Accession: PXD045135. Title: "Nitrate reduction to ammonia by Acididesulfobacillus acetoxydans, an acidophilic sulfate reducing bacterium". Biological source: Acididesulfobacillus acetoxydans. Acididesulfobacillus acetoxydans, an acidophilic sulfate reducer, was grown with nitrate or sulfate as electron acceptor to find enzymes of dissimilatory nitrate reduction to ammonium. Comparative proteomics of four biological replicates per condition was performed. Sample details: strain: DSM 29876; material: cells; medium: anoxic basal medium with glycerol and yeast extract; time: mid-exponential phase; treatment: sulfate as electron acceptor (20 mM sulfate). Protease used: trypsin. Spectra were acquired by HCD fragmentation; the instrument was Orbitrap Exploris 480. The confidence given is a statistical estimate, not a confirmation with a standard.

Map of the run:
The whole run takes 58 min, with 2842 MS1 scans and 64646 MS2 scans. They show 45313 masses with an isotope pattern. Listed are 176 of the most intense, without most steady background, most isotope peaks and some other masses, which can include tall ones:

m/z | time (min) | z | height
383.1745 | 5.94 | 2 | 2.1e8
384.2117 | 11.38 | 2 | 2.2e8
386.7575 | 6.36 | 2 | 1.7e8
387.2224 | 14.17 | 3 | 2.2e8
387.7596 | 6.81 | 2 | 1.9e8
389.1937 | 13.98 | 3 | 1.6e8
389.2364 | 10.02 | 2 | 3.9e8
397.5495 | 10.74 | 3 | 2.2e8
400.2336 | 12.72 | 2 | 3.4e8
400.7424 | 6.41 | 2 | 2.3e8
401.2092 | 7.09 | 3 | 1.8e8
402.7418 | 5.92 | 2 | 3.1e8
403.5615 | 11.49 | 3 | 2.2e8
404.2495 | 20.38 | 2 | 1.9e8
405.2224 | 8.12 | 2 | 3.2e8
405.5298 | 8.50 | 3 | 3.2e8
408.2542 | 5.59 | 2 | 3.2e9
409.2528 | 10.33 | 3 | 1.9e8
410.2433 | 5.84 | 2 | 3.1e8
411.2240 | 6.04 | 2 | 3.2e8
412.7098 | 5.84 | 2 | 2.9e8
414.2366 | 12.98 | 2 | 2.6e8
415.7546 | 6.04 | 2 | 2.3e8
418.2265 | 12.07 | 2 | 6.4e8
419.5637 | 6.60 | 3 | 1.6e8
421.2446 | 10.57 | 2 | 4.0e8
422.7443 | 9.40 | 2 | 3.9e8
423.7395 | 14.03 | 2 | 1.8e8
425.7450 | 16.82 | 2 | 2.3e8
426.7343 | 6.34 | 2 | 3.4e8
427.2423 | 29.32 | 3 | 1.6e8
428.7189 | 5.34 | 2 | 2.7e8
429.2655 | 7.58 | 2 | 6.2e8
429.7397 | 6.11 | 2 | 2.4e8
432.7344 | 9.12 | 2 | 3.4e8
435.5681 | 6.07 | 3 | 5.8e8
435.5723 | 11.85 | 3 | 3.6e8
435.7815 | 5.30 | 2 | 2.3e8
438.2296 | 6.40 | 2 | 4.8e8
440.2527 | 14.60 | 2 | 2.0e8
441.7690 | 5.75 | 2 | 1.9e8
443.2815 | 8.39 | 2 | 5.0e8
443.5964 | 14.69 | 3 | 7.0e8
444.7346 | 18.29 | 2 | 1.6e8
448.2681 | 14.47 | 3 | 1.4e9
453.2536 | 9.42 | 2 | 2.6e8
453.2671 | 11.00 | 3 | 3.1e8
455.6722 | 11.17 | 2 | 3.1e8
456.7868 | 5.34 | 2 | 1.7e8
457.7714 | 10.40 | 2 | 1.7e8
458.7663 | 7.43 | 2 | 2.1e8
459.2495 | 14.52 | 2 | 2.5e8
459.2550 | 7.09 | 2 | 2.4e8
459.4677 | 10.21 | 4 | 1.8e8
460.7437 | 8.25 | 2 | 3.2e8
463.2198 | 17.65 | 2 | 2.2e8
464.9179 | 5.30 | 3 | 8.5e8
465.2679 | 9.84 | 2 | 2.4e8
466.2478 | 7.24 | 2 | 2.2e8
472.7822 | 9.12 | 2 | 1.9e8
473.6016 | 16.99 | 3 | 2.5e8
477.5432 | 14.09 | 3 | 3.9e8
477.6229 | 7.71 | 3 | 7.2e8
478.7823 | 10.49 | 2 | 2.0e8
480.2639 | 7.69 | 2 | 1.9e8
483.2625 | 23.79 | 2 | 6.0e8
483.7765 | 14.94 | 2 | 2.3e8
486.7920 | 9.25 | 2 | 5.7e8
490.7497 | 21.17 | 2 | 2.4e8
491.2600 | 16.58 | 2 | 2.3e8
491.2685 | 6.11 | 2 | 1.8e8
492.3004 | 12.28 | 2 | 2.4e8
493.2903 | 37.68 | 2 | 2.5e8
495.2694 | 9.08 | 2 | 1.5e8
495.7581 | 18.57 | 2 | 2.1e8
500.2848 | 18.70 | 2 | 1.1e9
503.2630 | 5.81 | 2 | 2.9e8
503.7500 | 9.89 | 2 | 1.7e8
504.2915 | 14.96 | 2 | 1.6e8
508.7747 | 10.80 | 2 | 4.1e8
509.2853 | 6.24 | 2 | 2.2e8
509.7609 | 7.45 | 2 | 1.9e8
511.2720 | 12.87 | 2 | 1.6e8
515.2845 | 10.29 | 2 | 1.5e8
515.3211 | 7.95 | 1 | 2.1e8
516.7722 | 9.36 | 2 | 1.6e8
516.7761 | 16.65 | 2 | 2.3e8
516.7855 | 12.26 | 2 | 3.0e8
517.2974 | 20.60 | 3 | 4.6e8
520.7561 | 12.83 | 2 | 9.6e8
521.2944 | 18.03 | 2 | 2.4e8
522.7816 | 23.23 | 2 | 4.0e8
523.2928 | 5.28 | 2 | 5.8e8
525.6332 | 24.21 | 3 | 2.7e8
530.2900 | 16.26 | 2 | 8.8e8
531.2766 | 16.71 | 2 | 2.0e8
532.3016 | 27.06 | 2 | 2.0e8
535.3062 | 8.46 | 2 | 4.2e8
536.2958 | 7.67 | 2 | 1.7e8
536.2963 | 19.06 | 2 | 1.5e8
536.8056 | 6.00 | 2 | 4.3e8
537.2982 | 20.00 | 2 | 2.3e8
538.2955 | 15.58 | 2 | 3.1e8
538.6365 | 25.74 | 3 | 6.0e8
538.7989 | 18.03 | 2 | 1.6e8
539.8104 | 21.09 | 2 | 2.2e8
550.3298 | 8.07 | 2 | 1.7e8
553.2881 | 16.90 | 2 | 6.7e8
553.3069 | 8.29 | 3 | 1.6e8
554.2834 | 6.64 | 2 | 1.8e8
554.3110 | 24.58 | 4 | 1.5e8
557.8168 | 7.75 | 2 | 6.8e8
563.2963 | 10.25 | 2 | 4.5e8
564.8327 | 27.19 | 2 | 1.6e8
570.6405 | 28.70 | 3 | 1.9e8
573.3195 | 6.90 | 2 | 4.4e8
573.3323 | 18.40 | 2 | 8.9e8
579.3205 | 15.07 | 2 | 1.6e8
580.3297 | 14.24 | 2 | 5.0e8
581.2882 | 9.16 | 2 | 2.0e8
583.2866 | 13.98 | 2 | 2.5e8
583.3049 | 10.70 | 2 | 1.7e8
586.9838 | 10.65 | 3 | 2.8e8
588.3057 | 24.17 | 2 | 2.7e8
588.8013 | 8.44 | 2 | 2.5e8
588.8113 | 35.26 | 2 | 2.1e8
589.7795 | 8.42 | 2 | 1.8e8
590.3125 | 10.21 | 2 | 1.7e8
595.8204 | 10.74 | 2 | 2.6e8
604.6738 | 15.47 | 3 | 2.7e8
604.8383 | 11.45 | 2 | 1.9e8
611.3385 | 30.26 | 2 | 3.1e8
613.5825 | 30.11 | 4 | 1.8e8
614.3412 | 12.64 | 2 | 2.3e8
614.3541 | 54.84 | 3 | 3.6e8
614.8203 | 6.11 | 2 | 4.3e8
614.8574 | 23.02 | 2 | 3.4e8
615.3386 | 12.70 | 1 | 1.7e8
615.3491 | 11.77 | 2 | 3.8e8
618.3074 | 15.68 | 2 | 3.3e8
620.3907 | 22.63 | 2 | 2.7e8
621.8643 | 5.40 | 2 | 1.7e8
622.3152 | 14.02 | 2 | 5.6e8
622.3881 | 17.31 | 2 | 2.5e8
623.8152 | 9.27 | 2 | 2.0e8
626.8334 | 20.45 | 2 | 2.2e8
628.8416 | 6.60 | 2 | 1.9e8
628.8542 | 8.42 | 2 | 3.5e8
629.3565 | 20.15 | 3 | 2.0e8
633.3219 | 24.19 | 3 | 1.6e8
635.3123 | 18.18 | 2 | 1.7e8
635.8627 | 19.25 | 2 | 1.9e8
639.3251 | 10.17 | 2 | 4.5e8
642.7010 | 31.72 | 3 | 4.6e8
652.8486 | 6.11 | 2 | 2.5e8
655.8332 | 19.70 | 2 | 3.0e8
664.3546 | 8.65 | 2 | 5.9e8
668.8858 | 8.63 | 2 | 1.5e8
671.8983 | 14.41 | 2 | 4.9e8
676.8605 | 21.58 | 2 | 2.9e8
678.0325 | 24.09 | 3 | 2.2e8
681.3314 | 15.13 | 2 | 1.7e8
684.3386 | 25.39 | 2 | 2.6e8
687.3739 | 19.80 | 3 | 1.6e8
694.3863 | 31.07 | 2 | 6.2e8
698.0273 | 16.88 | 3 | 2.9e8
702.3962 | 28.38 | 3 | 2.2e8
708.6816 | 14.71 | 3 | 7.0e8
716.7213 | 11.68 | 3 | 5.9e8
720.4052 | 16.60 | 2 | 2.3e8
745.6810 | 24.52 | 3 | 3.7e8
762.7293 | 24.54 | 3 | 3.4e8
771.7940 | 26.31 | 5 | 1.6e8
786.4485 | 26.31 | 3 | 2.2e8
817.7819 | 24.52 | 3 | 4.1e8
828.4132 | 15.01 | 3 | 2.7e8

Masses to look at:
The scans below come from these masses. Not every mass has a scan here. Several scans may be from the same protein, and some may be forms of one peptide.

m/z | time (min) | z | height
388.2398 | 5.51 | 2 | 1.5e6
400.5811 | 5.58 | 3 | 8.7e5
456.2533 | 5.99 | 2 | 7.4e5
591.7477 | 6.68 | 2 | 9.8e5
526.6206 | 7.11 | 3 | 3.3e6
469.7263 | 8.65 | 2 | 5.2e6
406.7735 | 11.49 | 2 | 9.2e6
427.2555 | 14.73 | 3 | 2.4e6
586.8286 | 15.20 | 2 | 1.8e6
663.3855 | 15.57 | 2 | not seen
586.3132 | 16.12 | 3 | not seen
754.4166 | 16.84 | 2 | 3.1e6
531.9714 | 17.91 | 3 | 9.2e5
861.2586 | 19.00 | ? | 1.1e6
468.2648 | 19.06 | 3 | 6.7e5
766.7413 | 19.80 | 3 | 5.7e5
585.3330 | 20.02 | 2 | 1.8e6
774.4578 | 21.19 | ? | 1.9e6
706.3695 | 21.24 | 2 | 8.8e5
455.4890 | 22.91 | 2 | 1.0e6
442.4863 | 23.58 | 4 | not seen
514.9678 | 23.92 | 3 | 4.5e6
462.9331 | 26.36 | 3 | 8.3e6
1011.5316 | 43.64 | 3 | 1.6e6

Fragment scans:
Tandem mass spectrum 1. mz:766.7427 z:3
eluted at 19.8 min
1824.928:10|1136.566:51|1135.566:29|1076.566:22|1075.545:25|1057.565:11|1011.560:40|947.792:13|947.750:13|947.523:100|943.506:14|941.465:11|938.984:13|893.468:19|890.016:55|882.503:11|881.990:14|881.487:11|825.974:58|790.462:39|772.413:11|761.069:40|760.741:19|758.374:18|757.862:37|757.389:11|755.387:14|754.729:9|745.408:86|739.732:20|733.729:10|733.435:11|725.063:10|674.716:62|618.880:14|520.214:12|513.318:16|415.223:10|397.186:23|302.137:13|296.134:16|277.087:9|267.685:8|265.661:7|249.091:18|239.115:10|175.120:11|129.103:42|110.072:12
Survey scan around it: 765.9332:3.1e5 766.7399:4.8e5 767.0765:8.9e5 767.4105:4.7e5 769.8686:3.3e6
Matches:
- M(ox)EKDQANTQLNRLQVPAGIR [90%]
Identified fragments:
175.120: y1
249.091: a2
277.087: b2
513.318: y5
520.214: b4
618.880: y11 2+
674.716: y18 3+
733.435: y13 2+
745.408: precursor-CH4SO 3+
760.741: precursor-H2O 3+
761.069: precursor-NH3 3+
790.462: y14 2+
825.974: y15 2+
881.487: y16-NH3 2+
881.990: y16-NH3 2+ 13C
890.016: y16 2+
893.468: b15 2+
947.523: y17 2+
1011.560: y18 2+

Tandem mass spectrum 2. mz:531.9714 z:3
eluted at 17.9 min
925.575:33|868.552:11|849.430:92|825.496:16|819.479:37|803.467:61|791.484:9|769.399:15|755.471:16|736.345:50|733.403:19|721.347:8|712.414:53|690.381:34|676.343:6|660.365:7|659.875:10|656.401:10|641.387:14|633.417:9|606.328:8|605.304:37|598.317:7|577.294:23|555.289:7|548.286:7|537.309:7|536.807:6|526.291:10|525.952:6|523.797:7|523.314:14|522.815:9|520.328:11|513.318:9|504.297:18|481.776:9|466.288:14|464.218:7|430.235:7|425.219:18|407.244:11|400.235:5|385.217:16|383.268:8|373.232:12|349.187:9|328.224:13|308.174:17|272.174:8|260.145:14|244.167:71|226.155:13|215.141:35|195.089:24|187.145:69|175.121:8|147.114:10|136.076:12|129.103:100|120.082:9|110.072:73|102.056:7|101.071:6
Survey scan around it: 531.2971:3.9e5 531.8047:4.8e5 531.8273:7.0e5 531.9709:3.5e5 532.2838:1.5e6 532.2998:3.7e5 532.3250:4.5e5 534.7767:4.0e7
Matches:
- KFLDQHIAQIQPR [99%]
Identified fragments:
101.071: immonium Q
110.072: immonium H
120.082: immonium F
175.121: y1
272.174: y2
400.235: y3
481.776: y8 2+
513.318: y4
526.291: precursor-NH3 3+
537.309: y9-NH3 2+
641.387: y5
659.875: y11 2+
712.414: y6
733.403: y12 2+
769.399: b6
825.496: y7
Probable co-eluting peptide: HGIVLLGEPK, charge 2, m/z 531.83; its peaks: y1 147.114, b2 195.089, y2 244.167, b3 308.174, b4 407.244, y4 430.235, b5 520.328, b6 633.417, y6 656.401, y7 755.471, b8 819.479, y8 868.552, y9 925.575

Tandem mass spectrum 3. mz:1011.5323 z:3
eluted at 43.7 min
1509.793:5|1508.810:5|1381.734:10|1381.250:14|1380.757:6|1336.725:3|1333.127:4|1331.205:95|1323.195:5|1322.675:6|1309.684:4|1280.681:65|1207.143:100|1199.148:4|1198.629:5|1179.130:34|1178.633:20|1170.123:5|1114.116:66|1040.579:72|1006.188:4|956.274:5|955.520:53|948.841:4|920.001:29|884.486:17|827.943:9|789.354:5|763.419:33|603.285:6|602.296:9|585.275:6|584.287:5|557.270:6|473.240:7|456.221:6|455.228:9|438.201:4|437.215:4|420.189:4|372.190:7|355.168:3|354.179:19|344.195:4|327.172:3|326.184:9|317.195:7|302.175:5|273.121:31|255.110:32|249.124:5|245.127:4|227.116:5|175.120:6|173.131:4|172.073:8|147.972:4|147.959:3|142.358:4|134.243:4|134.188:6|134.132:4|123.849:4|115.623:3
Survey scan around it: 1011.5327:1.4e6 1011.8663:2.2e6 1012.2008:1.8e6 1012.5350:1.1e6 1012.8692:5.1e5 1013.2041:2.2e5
Matches:
- GNTVTFGEFGLAALEPAWITNRQIEAAR [99%]
Identified fragments:
172.073: b2
175.120: y1
245.127: a3
249.124: internal TF
255.110: b3-H2O
273.121: b3
302.175: internal TVT
317.195: y3
344.195: y6 2+
354.179: b4-H2O
355.168: b4-NH3
372.190: b4
455.228: b5-H2O
473.240: b5
602.296: b6-H2O
603.285: b6-NH3
763.419: y13 2+
789.354: b8-NH3
827.943: y14 2+
884.486: y15 2+
920.001: y16 2+
955.520: y17 2+
1040.579: y19 2+
1114.116: y20 2+
1170.123: y21-NH3 2+
1178.633: y21 2+
1179.130: y21 2+ 13C
1198.629: y22-NH3 2+
1207.143: y22 2+
1280.681: y23 2+
1322.675: y24-NH3 2+
1331.205: y24 2+
1508.810: y13-NH3

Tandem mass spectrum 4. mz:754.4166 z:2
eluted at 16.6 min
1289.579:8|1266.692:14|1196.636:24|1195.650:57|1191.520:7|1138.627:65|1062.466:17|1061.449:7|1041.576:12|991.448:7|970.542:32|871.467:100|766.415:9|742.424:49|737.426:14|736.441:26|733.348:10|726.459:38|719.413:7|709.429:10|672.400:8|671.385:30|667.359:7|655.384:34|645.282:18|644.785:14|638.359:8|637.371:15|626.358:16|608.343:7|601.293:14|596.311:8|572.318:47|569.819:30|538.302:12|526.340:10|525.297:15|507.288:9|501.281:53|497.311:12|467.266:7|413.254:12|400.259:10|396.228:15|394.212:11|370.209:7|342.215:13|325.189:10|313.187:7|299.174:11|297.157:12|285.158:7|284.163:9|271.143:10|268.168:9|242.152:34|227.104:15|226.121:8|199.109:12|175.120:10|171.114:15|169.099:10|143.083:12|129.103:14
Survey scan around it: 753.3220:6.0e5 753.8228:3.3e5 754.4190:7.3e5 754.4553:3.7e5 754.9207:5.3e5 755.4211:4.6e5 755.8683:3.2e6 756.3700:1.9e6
Matches:
- VAAAGPAVEAVAPATGR [99%]
Identified fragments:
143.083: internal AA
169.099: internal PA
171.114: b2
175.120: y1
226.121: internal AGP
242.152: b3
268.168: internal PAV
271.143: internal AAAG
297.157: internal AAGP
313.187: b4
325.189: internal GPAV
342.215: a5
370.209: b5
467.266: b6
501.281: y5
538.302: b7
569.819: y12 2+
572.318: y6
637.371: b8
671.385: y7
742.424: y8
766.415: b9
871.467: y9
970.542: y10
1041.576: y11
1138.627: y12
1195.650: y13
1266.692: y14

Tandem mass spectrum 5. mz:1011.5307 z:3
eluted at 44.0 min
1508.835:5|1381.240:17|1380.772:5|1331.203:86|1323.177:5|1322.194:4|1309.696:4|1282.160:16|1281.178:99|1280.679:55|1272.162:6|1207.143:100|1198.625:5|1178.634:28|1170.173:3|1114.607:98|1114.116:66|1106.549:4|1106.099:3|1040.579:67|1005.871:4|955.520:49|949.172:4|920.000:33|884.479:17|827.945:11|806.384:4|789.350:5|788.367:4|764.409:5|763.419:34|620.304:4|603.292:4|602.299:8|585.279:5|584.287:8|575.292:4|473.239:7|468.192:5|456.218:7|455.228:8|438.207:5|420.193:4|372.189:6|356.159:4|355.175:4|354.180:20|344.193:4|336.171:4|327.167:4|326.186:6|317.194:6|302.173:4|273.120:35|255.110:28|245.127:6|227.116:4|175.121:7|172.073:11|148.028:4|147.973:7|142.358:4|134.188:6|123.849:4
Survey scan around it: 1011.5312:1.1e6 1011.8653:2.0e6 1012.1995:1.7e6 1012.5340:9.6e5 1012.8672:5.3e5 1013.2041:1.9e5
Same precursor as scan 3 and at about the same time. Recurring here: that scan's y16 2+, y17 2+, y19 2+, y20 2+, y21 2+, y22 2+, y23 2+ and y24 2+.
Matches:
- GNTVTFGEFGLAALEPAWITNRQIEAAR [99%]
Identified fragments:
172.073: b2
175.121: y1
245.127: a3
255.110: b3-H2O
273.120: b3
302.173: internal TVT
317.194: y3
344.193: y6 2+
354.180: b4-H2O
372.189: b4
455.228: b5-H2O
456.218: b5-NH3
473.239: b5
602.299: b6-H2O
603.292: b6-NH3
620.304: b6
763.419: y13 2+
788.367: b8-H2O
789.350: b8-NH3
806.384: b8
827.945: y14 2+
884.479: y15 2+
920.000: y16 2+
955.520: y17 2+
1005.871: precursor-NH3 3+
1040.579: y19 2+
1114.116: y20 2+
1178.634: y21 2+
1198.625: y22-NH3 2+
1207.143: y22 2+
1272.162: y23-NH3 2+
1280.679: y23 2+
1281.178: y23 2+ 13C
1322.194: y24-H2O 2+
1331.203: y24 2+
1508.835: y13-NH3

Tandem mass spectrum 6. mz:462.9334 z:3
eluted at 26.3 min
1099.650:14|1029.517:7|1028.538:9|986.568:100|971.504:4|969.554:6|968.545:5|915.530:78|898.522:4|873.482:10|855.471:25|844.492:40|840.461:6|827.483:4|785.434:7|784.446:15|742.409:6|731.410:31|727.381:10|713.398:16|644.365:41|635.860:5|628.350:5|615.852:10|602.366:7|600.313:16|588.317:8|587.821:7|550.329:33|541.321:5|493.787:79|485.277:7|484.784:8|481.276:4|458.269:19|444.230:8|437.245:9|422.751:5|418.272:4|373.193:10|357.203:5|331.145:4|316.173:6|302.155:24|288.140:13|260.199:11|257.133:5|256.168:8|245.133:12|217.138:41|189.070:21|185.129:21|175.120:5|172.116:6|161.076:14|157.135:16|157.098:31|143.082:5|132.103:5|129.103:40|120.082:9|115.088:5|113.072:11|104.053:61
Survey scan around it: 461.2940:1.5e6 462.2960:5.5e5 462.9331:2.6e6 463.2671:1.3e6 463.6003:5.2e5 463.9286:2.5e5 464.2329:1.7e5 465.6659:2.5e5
Matches:
- VGMIAAIERGEKI [99%]
Identified fragments:
104.053: immonium M
115.088: internal AA-CO
129.103: a2
132.103: y1
143.082: internal AA
157.098: b2
157.135: internal IA-CO
161.076: internal GM-CO
185.129: internal IA
189.070: internal GM
217.138: internal MI-CO
245.133: internal MI
256.168: internal IAA
260.199: y2
288.140: b3
302.155: internal GMI
316.173: internal MIA
357.203: y6-H2O 2+
373.193: internal GMIA
422.751: y7 2+
458.269: y8 2+
484.784: y9-H2O 2+
485.277: y9-NH3 2+
493.787: y9 2+
541.321: y10-H2O 2+
550.329: y10 2+
602.366: y5
615.852: y11 2+
628.350: b12 2+
644.365: y12 2+
713.398: y6-H2O
731.410: y6
785.434: b8
844.492: y7
915.530: y8
969.554: y9-NH3
986.568: y9
1099.650: y10

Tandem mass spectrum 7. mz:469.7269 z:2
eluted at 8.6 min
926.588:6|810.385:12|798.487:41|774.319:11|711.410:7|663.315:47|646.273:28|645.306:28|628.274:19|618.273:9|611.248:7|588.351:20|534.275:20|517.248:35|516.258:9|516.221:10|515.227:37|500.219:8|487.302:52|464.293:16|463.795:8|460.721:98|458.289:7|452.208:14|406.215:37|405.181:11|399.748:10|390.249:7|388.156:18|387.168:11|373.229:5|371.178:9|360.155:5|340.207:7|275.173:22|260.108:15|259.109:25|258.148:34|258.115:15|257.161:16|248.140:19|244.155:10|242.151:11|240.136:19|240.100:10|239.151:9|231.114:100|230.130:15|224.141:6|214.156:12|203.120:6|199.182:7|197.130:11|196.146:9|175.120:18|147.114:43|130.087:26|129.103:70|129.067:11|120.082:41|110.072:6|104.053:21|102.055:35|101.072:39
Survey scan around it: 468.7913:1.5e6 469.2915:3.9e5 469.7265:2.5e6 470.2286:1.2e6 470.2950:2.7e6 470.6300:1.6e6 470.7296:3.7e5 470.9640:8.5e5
Matches:
- QFEQMQK [99%]
Identified fragments:
101.072: a1
102.055: immonium E
104.053: immonium M
120.082: immonium F
129.103: y1-H2O
130.087: y1-NH3
147.114: y1
248.140: a2
257.161: y2-H2O
258.148: y2-NH3
259.109: b2-NH3
260.108: internal QM
275.173: y2
387.168: b3-H2O
388.156: b3-NH3
405.181: b3
406.215: y3
460.721: precursor-H2O 2+
515.227: b4-H2O
517.248: y4-NH3
534.275: y4
645.306: y5-H2O
646.273: b5-H2O
663.315: y5
810.385: y6
Probable co-eluting peptide: QILQKPLTPSKR, charge 3, m/z 470.30; its peaks: y1 175.120, b2 242.151, y3 390.249, y4 487.302, y5 588.351, y7 798.487, y8 926.588

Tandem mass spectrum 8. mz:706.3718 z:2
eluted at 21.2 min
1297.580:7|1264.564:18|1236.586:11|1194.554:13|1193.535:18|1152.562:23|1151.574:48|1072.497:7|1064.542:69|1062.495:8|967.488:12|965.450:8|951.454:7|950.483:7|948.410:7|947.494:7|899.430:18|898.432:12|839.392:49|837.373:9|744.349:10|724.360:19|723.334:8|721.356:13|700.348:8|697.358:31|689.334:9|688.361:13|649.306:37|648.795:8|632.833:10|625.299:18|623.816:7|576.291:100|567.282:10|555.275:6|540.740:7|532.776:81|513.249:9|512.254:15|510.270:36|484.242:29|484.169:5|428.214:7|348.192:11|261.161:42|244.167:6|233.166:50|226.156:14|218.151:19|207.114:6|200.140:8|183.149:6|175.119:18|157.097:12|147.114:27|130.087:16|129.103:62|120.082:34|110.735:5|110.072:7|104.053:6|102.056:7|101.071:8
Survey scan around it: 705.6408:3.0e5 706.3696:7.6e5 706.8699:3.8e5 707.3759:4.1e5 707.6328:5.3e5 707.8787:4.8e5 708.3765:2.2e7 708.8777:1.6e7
Matches:
- FLSPKDVDTYAR [99%]
Identified fragments:
120.082: immonium F
175.119: y1
226.156: internal PK
233.166: a2
261.161: b2
348.192: b3
428.214: internal SPKD
484.242: y8 2+
510.270: y4
532.776: y9 2+
555.275: internal PKDVD
567.282: y10-H2O 2+
576.291: y10 2+
625.299: y5
632.833: y11 2+
697.358: precursor-H2O 2+
724.360: y6
839.392: y7
967.488: y8
1064.542: y9
1151.574: y10

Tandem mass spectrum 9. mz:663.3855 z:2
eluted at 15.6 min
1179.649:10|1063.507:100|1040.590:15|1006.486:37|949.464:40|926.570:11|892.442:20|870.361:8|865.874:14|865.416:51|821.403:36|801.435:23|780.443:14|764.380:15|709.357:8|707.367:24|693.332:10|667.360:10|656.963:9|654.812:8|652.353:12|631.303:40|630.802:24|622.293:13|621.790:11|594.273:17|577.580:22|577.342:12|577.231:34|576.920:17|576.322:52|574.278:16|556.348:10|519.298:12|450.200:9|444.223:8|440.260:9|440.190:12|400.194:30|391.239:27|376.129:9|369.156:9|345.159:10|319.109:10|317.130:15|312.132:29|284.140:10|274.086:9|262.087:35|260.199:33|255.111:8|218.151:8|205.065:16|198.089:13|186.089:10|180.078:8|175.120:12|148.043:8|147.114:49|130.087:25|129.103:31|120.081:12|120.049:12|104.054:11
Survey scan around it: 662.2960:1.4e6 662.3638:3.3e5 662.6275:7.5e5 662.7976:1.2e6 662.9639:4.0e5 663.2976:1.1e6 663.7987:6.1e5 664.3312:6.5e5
Matches:
- RAGDPAVLVASAAK [99%]
Identified fragments:
129.103: y1-H2O
130.087: y1-NH3
147.114: y1
218.151: y2
400.194: b4
440.260: b9 2+
519.298: b11 2+
576.322: y13-H2O 2+
667.360: b7
780.443: b8
926.570: y10
1179.649: b13

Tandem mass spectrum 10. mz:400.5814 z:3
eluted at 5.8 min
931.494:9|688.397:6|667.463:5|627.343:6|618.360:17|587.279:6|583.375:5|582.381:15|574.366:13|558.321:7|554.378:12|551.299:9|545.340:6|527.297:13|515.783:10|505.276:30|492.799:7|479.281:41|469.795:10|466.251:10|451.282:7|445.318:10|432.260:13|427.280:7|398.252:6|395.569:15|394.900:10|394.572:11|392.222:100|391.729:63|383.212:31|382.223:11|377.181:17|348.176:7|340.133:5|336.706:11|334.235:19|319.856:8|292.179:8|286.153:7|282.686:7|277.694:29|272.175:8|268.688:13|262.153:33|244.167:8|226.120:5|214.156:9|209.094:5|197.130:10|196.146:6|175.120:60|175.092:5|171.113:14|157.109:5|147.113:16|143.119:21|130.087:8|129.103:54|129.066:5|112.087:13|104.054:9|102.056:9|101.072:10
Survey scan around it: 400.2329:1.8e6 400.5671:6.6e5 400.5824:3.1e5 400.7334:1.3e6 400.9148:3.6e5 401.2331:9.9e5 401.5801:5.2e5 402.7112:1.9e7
Matches:
- RKPSIIKDSR [99%]
Identified fragments:
112.087: immonium R-NH3
157.109: y1-H2O
175.120: y1
262.153: y2
282.686: b5-H2O 2+
377.181: y3
451.282: b4-H2O
469.795: b8 2+
505.276: y4
554.378: a5
582.381: b5
618.360: y5

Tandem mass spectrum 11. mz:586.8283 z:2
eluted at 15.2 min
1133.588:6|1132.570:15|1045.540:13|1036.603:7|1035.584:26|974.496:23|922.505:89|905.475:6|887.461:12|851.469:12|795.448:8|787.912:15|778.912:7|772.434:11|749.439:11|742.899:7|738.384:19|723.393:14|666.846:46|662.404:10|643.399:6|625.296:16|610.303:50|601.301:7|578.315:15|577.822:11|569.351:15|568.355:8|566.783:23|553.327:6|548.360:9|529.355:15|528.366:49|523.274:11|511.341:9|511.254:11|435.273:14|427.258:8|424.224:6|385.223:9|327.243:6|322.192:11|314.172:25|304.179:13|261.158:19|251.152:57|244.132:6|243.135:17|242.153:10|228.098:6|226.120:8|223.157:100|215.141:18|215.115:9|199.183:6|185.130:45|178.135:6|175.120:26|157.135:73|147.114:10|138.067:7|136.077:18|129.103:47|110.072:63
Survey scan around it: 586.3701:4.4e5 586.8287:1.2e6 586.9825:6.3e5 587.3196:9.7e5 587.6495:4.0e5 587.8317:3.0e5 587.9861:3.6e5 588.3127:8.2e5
Matches:
- HIAILNSYNK [99%]
Identified fragments:
110.072: immonium H
129.103: y1-H2O
136.077: immonium Y
147.114: y1
223.157: a2
244.132: y2-NH3
251.152: b2
261.158: y2
304.179: b3-H2O
322.192: b3
424.224: y3
435.273: b4
511.254: y4
548.360: b5
577.822: precursor-H2O 2+
578.315: precursor-NH3 2+
625.296: y5
662.404: b6
738.384: y6
749.439: b7
851.469: y7
905.475: y8-NH3
922.505: y8
1035.584: y9
Probable co-eluting peptide: AIEILSSASDEDPKKR, charge 3, m/z 586.98; its peaks: y1 175.120, b2 185.130, b3 314.172, b4 427.258, y4 528.366, y5 643.399, y6 772.434, y7 887.461, y8 974.496, y9 1045.540, y10 1132.570

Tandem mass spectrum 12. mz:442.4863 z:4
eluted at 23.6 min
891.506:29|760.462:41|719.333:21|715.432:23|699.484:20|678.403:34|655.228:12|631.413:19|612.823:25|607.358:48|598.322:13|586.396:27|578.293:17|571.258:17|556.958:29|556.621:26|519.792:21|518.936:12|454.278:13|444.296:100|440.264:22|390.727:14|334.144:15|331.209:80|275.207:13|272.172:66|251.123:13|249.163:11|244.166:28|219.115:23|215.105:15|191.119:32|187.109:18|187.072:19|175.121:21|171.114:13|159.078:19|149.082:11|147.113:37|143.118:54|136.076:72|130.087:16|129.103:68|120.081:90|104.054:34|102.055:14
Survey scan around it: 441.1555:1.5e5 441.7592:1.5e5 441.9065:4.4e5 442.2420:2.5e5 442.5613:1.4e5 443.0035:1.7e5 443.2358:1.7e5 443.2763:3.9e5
Matches: unknown

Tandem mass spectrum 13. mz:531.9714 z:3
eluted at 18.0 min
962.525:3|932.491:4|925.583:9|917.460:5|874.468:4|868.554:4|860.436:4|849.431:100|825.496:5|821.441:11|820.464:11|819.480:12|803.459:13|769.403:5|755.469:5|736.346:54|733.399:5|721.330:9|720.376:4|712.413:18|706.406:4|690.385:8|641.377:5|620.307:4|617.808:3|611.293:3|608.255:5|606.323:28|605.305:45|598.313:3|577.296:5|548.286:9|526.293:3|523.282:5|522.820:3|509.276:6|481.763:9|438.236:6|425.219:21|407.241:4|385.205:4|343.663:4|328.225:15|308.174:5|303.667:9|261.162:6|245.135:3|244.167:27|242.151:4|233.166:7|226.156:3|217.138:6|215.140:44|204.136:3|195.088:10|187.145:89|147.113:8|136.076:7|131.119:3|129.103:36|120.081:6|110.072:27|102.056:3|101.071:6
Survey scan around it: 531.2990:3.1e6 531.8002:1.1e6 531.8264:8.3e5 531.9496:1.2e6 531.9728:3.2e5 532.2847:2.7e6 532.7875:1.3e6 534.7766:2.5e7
The same precursor as scan 2 and at about the same time. The peaks in common include that scan's b6, y5, y6, y7 and y12 2+.
Matches:
- KFLDQHIAQIQPR [90%]
Identified fragments:
101.071: immonium Q
110.072: immonium H
120.081: immonium F
385.205: b6 2+
526.293: precursor-NH3 3+
641.377: y5
712.413: y6
733.399: y12 2+
769.403: b6
825.496: y7
Probable co-eluting peptide: HGIVLLGEPK, charge 2, m/z 531.83; its peaks: y1 147.113, b2 195.088, y2 244.167, b3 308.174, b4 407.241, y7 755.469, b8 819.480, y8 868.554, y9 925.583

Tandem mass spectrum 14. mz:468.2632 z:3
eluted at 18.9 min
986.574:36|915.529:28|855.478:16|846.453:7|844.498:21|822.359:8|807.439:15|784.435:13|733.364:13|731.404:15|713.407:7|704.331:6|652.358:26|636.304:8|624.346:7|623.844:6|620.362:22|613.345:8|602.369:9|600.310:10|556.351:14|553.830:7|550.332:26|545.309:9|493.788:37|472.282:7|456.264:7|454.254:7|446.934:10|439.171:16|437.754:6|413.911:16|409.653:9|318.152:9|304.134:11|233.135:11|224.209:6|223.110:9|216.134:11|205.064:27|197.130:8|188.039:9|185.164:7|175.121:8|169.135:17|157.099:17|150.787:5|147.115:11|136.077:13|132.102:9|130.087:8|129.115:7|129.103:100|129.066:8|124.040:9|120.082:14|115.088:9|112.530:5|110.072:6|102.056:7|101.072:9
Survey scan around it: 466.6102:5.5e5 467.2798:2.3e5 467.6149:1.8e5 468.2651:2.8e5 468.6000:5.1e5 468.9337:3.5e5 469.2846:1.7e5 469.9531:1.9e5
Relative to scan 6, this peptide measures about 15.99 Da heavier. Recurring here: scan 6's y1, y5, y6, y7, y8, y9, y9 2+ and y10 2+. Shifted by that mass, divided by the ion's charge: that scan's b3 to 304.134, y11 2+ to 623.844, y12 2+ to 652.358.
Matches:
- VGM(ox)IAAIERGEKI [99%]
Identified fragments:
102.056: immonium E
129.103: a2
129.115: immonium R
132.102: y1
157.099: b2
205.064: internal GM(ox)
304.134: b3
318.152: internal GM(ox)I
446.934: precursor-CH4SO 3+
493.788: y9 2+
550.332: y10 2+
602.369: y5
620.362: y12-CH4SO 2+
623.844: y11 2+
624.346: y11 2+ 13C
652.358: y12 2+
713.407: y6-H2O
731.404: y6
844.498: y7
915.529: y8
986.574: y9

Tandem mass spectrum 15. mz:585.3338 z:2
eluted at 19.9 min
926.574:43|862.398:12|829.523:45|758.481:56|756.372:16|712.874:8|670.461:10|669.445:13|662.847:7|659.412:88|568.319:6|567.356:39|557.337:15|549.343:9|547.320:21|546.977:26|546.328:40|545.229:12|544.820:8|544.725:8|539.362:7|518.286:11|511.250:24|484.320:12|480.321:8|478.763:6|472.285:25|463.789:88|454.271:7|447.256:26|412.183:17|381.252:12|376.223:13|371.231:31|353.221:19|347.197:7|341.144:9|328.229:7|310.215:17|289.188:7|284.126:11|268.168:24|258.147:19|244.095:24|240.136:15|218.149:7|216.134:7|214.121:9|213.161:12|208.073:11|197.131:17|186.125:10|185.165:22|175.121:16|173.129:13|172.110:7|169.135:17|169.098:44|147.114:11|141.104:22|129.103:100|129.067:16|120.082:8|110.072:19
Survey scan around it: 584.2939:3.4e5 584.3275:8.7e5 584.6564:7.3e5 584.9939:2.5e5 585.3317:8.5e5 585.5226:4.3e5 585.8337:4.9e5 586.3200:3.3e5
Compared with scan 9, this peptide measures about 156.10 Da lighter. Shared peaks include that scan's y1, y2 and y10. Shifted by that mass: scan 9's b4 to 244.095 (b3 here), b7 to 511.250 (b6 here).
Matches:
- AGDPAVLVASAAK [99%]
Identified fragments:
129.067: b2
129.103: y1-H2O
141.104: internal PA-CO
147.114: y1
169.098: internal PA
185.165: internal VL-CO
213.161: internal VL
218.149: y2
240.136: internal VAS-H2O
244.095: b3
258.147: internal VAS
268.168: internal PAV
284.126: internal DPA
289.188: y3
341.144: b4
371.231: y8-NH3 2+
376.223: y4
381.252: internal PAVL
412.183: b5
447.256: y5
463.789: y10 2+
480.321: internal PAVLV
511.250: b6
546.328: y6
659.412: y7
758.481: y8
829.523: y9
926.574: y10

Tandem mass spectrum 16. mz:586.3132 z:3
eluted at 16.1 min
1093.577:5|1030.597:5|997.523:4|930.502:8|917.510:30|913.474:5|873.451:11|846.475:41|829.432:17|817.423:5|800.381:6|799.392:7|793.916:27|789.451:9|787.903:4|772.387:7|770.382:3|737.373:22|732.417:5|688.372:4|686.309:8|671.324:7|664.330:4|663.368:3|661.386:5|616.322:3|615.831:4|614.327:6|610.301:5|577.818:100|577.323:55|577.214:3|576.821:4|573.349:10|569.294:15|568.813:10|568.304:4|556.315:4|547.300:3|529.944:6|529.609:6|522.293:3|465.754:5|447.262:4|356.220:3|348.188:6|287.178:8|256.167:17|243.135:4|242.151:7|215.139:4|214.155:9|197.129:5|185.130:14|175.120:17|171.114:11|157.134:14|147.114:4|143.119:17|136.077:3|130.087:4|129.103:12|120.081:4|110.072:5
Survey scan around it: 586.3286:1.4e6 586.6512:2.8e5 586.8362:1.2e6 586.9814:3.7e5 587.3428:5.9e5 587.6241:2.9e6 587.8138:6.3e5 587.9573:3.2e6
Matches:
- VALGADHGGYELKEAVK [90%]
Identified fragments:
110.072: immonium H
129.103: y1-H2O
130.087: y1-NH3
136.077: immonium Y
143.119: a2
147.114: y1
171.114: b2
529.609: y15 3+
529.944: y15 3+ 13C
547.300: y10 2+
615.831: y11 2+
737.373: y14 2+
793.916: y15 2+
829.432: y16 2+
Probable co-eluting peptide: AALAGGATLVSGGK, charge 2, m/z 586.84; its peaks: b3 256.167, y4 348.188, y9 789.451, y10 846.475, y11 917.510, y12 1030.597

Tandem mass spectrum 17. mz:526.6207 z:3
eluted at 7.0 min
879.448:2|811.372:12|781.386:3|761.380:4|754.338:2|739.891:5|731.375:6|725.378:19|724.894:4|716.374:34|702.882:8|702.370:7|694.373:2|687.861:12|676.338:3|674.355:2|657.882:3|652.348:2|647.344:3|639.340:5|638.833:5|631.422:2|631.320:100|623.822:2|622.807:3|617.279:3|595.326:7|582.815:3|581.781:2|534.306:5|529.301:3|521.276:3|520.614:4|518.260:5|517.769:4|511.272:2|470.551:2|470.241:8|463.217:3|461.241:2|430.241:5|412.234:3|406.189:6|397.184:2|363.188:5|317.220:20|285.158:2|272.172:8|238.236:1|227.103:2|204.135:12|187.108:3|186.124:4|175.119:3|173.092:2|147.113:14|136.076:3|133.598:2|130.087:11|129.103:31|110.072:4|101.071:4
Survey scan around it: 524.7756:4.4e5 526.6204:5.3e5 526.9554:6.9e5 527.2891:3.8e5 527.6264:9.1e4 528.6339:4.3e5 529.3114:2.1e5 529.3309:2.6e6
Matches:
- VGQPERRPEPDLGK [99%]
Identified fragments:
101.071: immonium Q
129.103: a2
130.087: y1-NH3
147.113: y1
186.124: y2-H2O
187.108: y2-NH3
204.135: y2
227.103: internal PE
285.158: b3
317.220: y3
412.234: b7 2+
520.614: precursor-H2O 3+
529.301: y5
534.306: y9 2+
622.807: b11-NH3 2+
631.320: b11 2+
638.833: y11-NH3 2+
639.340: y11-NH3 2+ 13C
647.344: y11 2+
687.861: b12 2+
702.370: y12-H2O 2+
716.374: b13 2+
731.375: y13-NH3 2+
739.891: y13 2+

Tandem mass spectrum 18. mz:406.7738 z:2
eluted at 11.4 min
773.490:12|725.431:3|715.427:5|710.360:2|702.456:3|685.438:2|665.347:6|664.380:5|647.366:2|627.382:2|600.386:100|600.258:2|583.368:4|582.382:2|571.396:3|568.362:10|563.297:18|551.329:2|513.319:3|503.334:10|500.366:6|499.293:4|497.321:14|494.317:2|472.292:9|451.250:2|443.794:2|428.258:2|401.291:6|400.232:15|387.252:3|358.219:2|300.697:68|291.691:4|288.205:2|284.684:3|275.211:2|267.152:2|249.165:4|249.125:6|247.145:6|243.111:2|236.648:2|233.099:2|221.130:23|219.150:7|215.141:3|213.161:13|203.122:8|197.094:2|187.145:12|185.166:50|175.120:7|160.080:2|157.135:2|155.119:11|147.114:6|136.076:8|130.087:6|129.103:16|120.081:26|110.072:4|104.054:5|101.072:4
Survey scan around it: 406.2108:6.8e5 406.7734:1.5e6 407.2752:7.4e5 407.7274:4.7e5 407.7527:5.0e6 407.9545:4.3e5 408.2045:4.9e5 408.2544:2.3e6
Matches: no confident match

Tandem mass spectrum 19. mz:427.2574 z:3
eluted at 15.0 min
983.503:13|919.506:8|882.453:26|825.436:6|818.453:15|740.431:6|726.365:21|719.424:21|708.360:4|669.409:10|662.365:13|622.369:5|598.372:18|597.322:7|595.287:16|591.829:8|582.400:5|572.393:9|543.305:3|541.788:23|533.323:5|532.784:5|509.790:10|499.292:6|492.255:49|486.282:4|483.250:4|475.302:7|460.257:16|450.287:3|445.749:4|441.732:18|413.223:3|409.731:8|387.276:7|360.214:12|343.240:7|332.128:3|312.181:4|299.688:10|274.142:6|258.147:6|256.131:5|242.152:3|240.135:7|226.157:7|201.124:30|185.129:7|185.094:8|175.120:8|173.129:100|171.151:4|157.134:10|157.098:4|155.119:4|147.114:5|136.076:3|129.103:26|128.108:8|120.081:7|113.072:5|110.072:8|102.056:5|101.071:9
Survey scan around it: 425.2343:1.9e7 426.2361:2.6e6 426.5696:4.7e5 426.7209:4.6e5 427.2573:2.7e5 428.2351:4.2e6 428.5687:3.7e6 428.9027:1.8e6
Matches:
- RPEPDLGKVLR [90%]
Identified fragments:
102.056: immonium E
175.120: y1
343.240: y6 2+
387.276: y3
572.393: y5
595.287: b5
708.360: b6
Probable co-eluting peptide: TVVTGVEM(ox)FRK, charge 3, m/z 428.23; its peaks: y1 147.114, b2 201.124, y3 450.287, y4 597.322, y5 726.365, y6 825.436, y7 882.453, y8 983.503

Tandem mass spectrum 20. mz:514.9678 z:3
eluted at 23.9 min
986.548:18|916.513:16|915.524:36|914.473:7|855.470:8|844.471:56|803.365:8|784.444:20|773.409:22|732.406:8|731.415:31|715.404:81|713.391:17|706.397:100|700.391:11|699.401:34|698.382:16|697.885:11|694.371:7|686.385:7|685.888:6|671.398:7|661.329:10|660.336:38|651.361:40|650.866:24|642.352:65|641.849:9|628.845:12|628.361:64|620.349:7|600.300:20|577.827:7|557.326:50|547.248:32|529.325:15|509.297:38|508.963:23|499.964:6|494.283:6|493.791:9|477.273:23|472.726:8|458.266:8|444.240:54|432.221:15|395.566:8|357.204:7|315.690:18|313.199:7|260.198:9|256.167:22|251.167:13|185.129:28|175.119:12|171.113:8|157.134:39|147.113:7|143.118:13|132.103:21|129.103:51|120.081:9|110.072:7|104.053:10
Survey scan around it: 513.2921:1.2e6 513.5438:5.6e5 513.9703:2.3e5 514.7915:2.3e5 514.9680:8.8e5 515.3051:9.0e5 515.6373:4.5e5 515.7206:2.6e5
Relative to scan 6, the neutral mass is about 156.10 Da heavier. The peaks in common include scan 6's y1, y2, y6, y8, y8 2+, y9 and y9 2+. Shifted by that mass, divided by the ion's charge: that scan's b2 to 313.199 (b3 here), b3 to 444.240 (b4 here), b12 2+ to 706.397 (b13 2+ here).
Matches:
- RVGMIAAIERGEKI [99%]
Identified fragments:
104.053: immonium M
120.081: b2-NH3 2+
132.103: y1
157.134: internal IA-CO
185.129: internal IA
256.167: internal IAA
260.198: y2
313.199: b3
357.204: y6-H2O 2+
444.240: b4
458.266: y8 2+
493.791: y9 2+
508.963: precursor-H2O 3+
509.297: precursor-NH3 3+
557.326: b5
577.827: b11 2+
628.361: b6
642.352: b12 2+
697.885: b13-NH3 2+
698.382: b13-NH3 2+ 13C
699.401: b7
706.397: b13 2+
713.391: y6-H2O
731.415: y6
915.524: y8
986.548: y9

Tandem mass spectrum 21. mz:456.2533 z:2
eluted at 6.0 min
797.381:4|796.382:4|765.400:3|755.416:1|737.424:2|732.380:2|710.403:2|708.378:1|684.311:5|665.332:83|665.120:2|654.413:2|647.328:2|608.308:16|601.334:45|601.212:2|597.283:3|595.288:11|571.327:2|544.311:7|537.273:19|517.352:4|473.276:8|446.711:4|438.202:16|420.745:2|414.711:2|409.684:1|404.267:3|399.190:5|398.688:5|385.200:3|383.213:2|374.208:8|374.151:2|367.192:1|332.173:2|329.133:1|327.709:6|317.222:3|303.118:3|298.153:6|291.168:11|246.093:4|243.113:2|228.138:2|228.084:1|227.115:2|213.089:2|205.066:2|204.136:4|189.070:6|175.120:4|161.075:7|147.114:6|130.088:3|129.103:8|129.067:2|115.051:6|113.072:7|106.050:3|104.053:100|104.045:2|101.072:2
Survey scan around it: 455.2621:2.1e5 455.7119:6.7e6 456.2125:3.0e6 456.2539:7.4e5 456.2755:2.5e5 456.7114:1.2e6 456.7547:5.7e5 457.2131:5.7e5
Compared with scan 17, the neutral mass is about 666.35 Da lighter. Recurring here: that scan's y1, y2 and y3. Moved by the same mass, divided by the ion's charge: that scan's b11 2+ to 298.153 (b5 2+ here).
Matches:
- RPEPDLGK [85%]
Identified fragments:
129.103: y1-H2O
130.088: y1-NH3
147.114: y1
204.136: y2
298.153: b5 2+
317.222: y3
383.213: b3
595.288: b5
708.378: b6
755.416: y7
765.400: b7
Probable co-eluting peptide: GGMGAVM(ox)GSK, charge 2, m/z 455.71; its peaks: b2 115.051, b3 246.093, y3 291.168, b4 303.118, b5 374.151, y5 537.273, y7 665.332, y8 796.382

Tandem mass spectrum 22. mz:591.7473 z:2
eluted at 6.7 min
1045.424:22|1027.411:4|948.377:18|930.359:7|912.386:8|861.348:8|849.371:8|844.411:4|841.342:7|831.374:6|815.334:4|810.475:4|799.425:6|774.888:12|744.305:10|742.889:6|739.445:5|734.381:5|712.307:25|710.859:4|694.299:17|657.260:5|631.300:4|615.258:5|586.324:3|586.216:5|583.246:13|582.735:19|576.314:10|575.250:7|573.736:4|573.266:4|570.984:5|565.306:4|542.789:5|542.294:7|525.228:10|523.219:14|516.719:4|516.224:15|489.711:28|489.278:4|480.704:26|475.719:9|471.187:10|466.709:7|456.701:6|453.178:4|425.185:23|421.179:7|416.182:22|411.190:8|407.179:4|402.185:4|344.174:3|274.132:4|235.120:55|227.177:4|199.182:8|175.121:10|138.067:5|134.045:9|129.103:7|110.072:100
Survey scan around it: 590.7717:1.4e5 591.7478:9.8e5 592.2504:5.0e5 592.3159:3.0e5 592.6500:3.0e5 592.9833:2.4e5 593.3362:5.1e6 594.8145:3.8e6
Matches:
- HPSGFADHEAD [99%]
Identified fragments:
110.072: immonium H
134.045: y1
235.120: b2
416.182: b8-H2O 2+
425.185: b8 2+
453.178: y4-H2O
471.187: y4
480.704: b9-H2O 2+
489.711: b9 2+
516.224: b10-H2O 2+
523.219: y10 2+
525.228: b10 2+
575.250: internal PSGFAD
582.735: precursor-H2O 2+
586.216: y5
657.260: y6
694.299: b7-H2O
712.307: b7
849.371: b8
861.348: y8
930.359: y9-H2O
948.377: y9
1027.411: y10-H2O
1045.424: y10

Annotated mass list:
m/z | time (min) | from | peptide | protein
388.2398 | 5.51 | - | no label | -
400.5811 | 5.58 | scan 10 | RKPSIIKDSR | ffh
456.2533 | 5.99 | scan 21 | RPEPDLGK | hisI
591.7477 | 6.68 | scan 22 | HPSGFADHEAD | UDP-glucose 4-epimerase (A0A8S0W821)
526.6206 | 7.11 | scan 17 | VGQPERRPEPDLGK | hisI
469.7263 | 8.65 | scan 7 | QFEQMQK | ffh
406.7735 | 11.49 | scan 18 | no label | -
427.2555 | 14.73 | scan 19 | RPEPDLGKVLR | hisI
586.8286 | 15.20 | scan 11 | HIAILNSYNK | recF
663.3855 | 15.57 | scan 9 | RAGDPAVLVASAAK | UDP-glucose 4-epimerase (A0A8S0W821)
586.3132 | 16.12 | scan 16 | VALGADHGGYELKEAVK | Galactose-6-phosphate isomerase/Ribose-5-phosphate isomerase (A0A8S0WVN3)
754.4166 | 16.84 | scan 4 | VAAAGPAVEAVAPATGR | FtsX-like permease family (A0A8S0W1L6)
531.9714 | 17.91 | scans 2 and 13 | KFLDQHIAQIQPR | recF
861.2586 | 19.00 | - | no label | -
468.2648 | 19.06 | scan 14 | VGM(ox)IAAIERGEKI | Galactose-6-phosphate isomerase/Ribose-5-phosphate isomerase (A0A8S0WVN3)
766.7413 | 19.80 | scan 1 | M(ox)EKDQANTQLNRLQVPAGIR | hisI
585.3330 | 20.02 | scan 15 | AGDPAVLVASAAK | UDP-glucose 4-epimerase (A0A8S0W821)
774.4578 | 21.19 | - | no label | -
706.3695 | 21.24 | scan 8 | FLSPKDVDTYAR | FtsX-like permease family (A0A8S0W1L6)
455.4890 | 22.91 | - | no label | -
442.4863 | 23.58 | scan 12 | no label | -
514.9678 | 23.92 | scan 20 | RVGMIAAIERGEKI | Galactose-6-phosphate isomerase/Ribose-5-phosphate isomerase (A0A8S0WVN3)
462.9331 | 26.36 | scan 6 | VGMIAAIERGEKI | Galactose-6-phosphate isomerase/Ribose-5-phosphate isomerase (A0A8S0WVN3)
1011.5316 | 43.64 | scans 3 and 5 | GNTVTFGEFGLAALEPAWITNRQIEAAR | rplP

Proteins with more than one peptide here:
- Scans 1, 17, 19 and 21: 4 peptides of Histidine biosynthesis bifunctional protein HisIE (hisI, A0A8S0WQ58). These scans cover residues 1-20 and 125-141 of its 228 residues.
- Scans 2, 11 and 13: 2 peptides of DNA replication and repair protein RecF (recF, A0A8S0WL47). These scans cover residues 130-152 of its 361 residues.
- Scans 4 and 8: 2 peptides of FtsX-like permease family (DEACI_0134, A0A8S0W1L6). These scans cover residues 91-107 and 142-153 of its 406 residues.
- Scans 6, 14, 16 and 20: 3 peptides of Galactose-6-phosphate isomerase/Ribose-5-phosphate isomerase (DEACI_0368, A0A8S0WVN3). These scans cover residues 3-19 and 136-149 of its 149 residues.
- Scans 7 and 10: 2 peptides of Signal recognition particle protein (ffh, A0A8S0XCP6). These scans cover residues 384-393 and 414-420 of its 448 residues.
- Scans 9, 15 and 22: 3 peptides of UDP-glucose 4-epimerase (DEACI_2065, A0A8S0W821). These scans cover residues 281-294 and 322-332 of its 332 residues.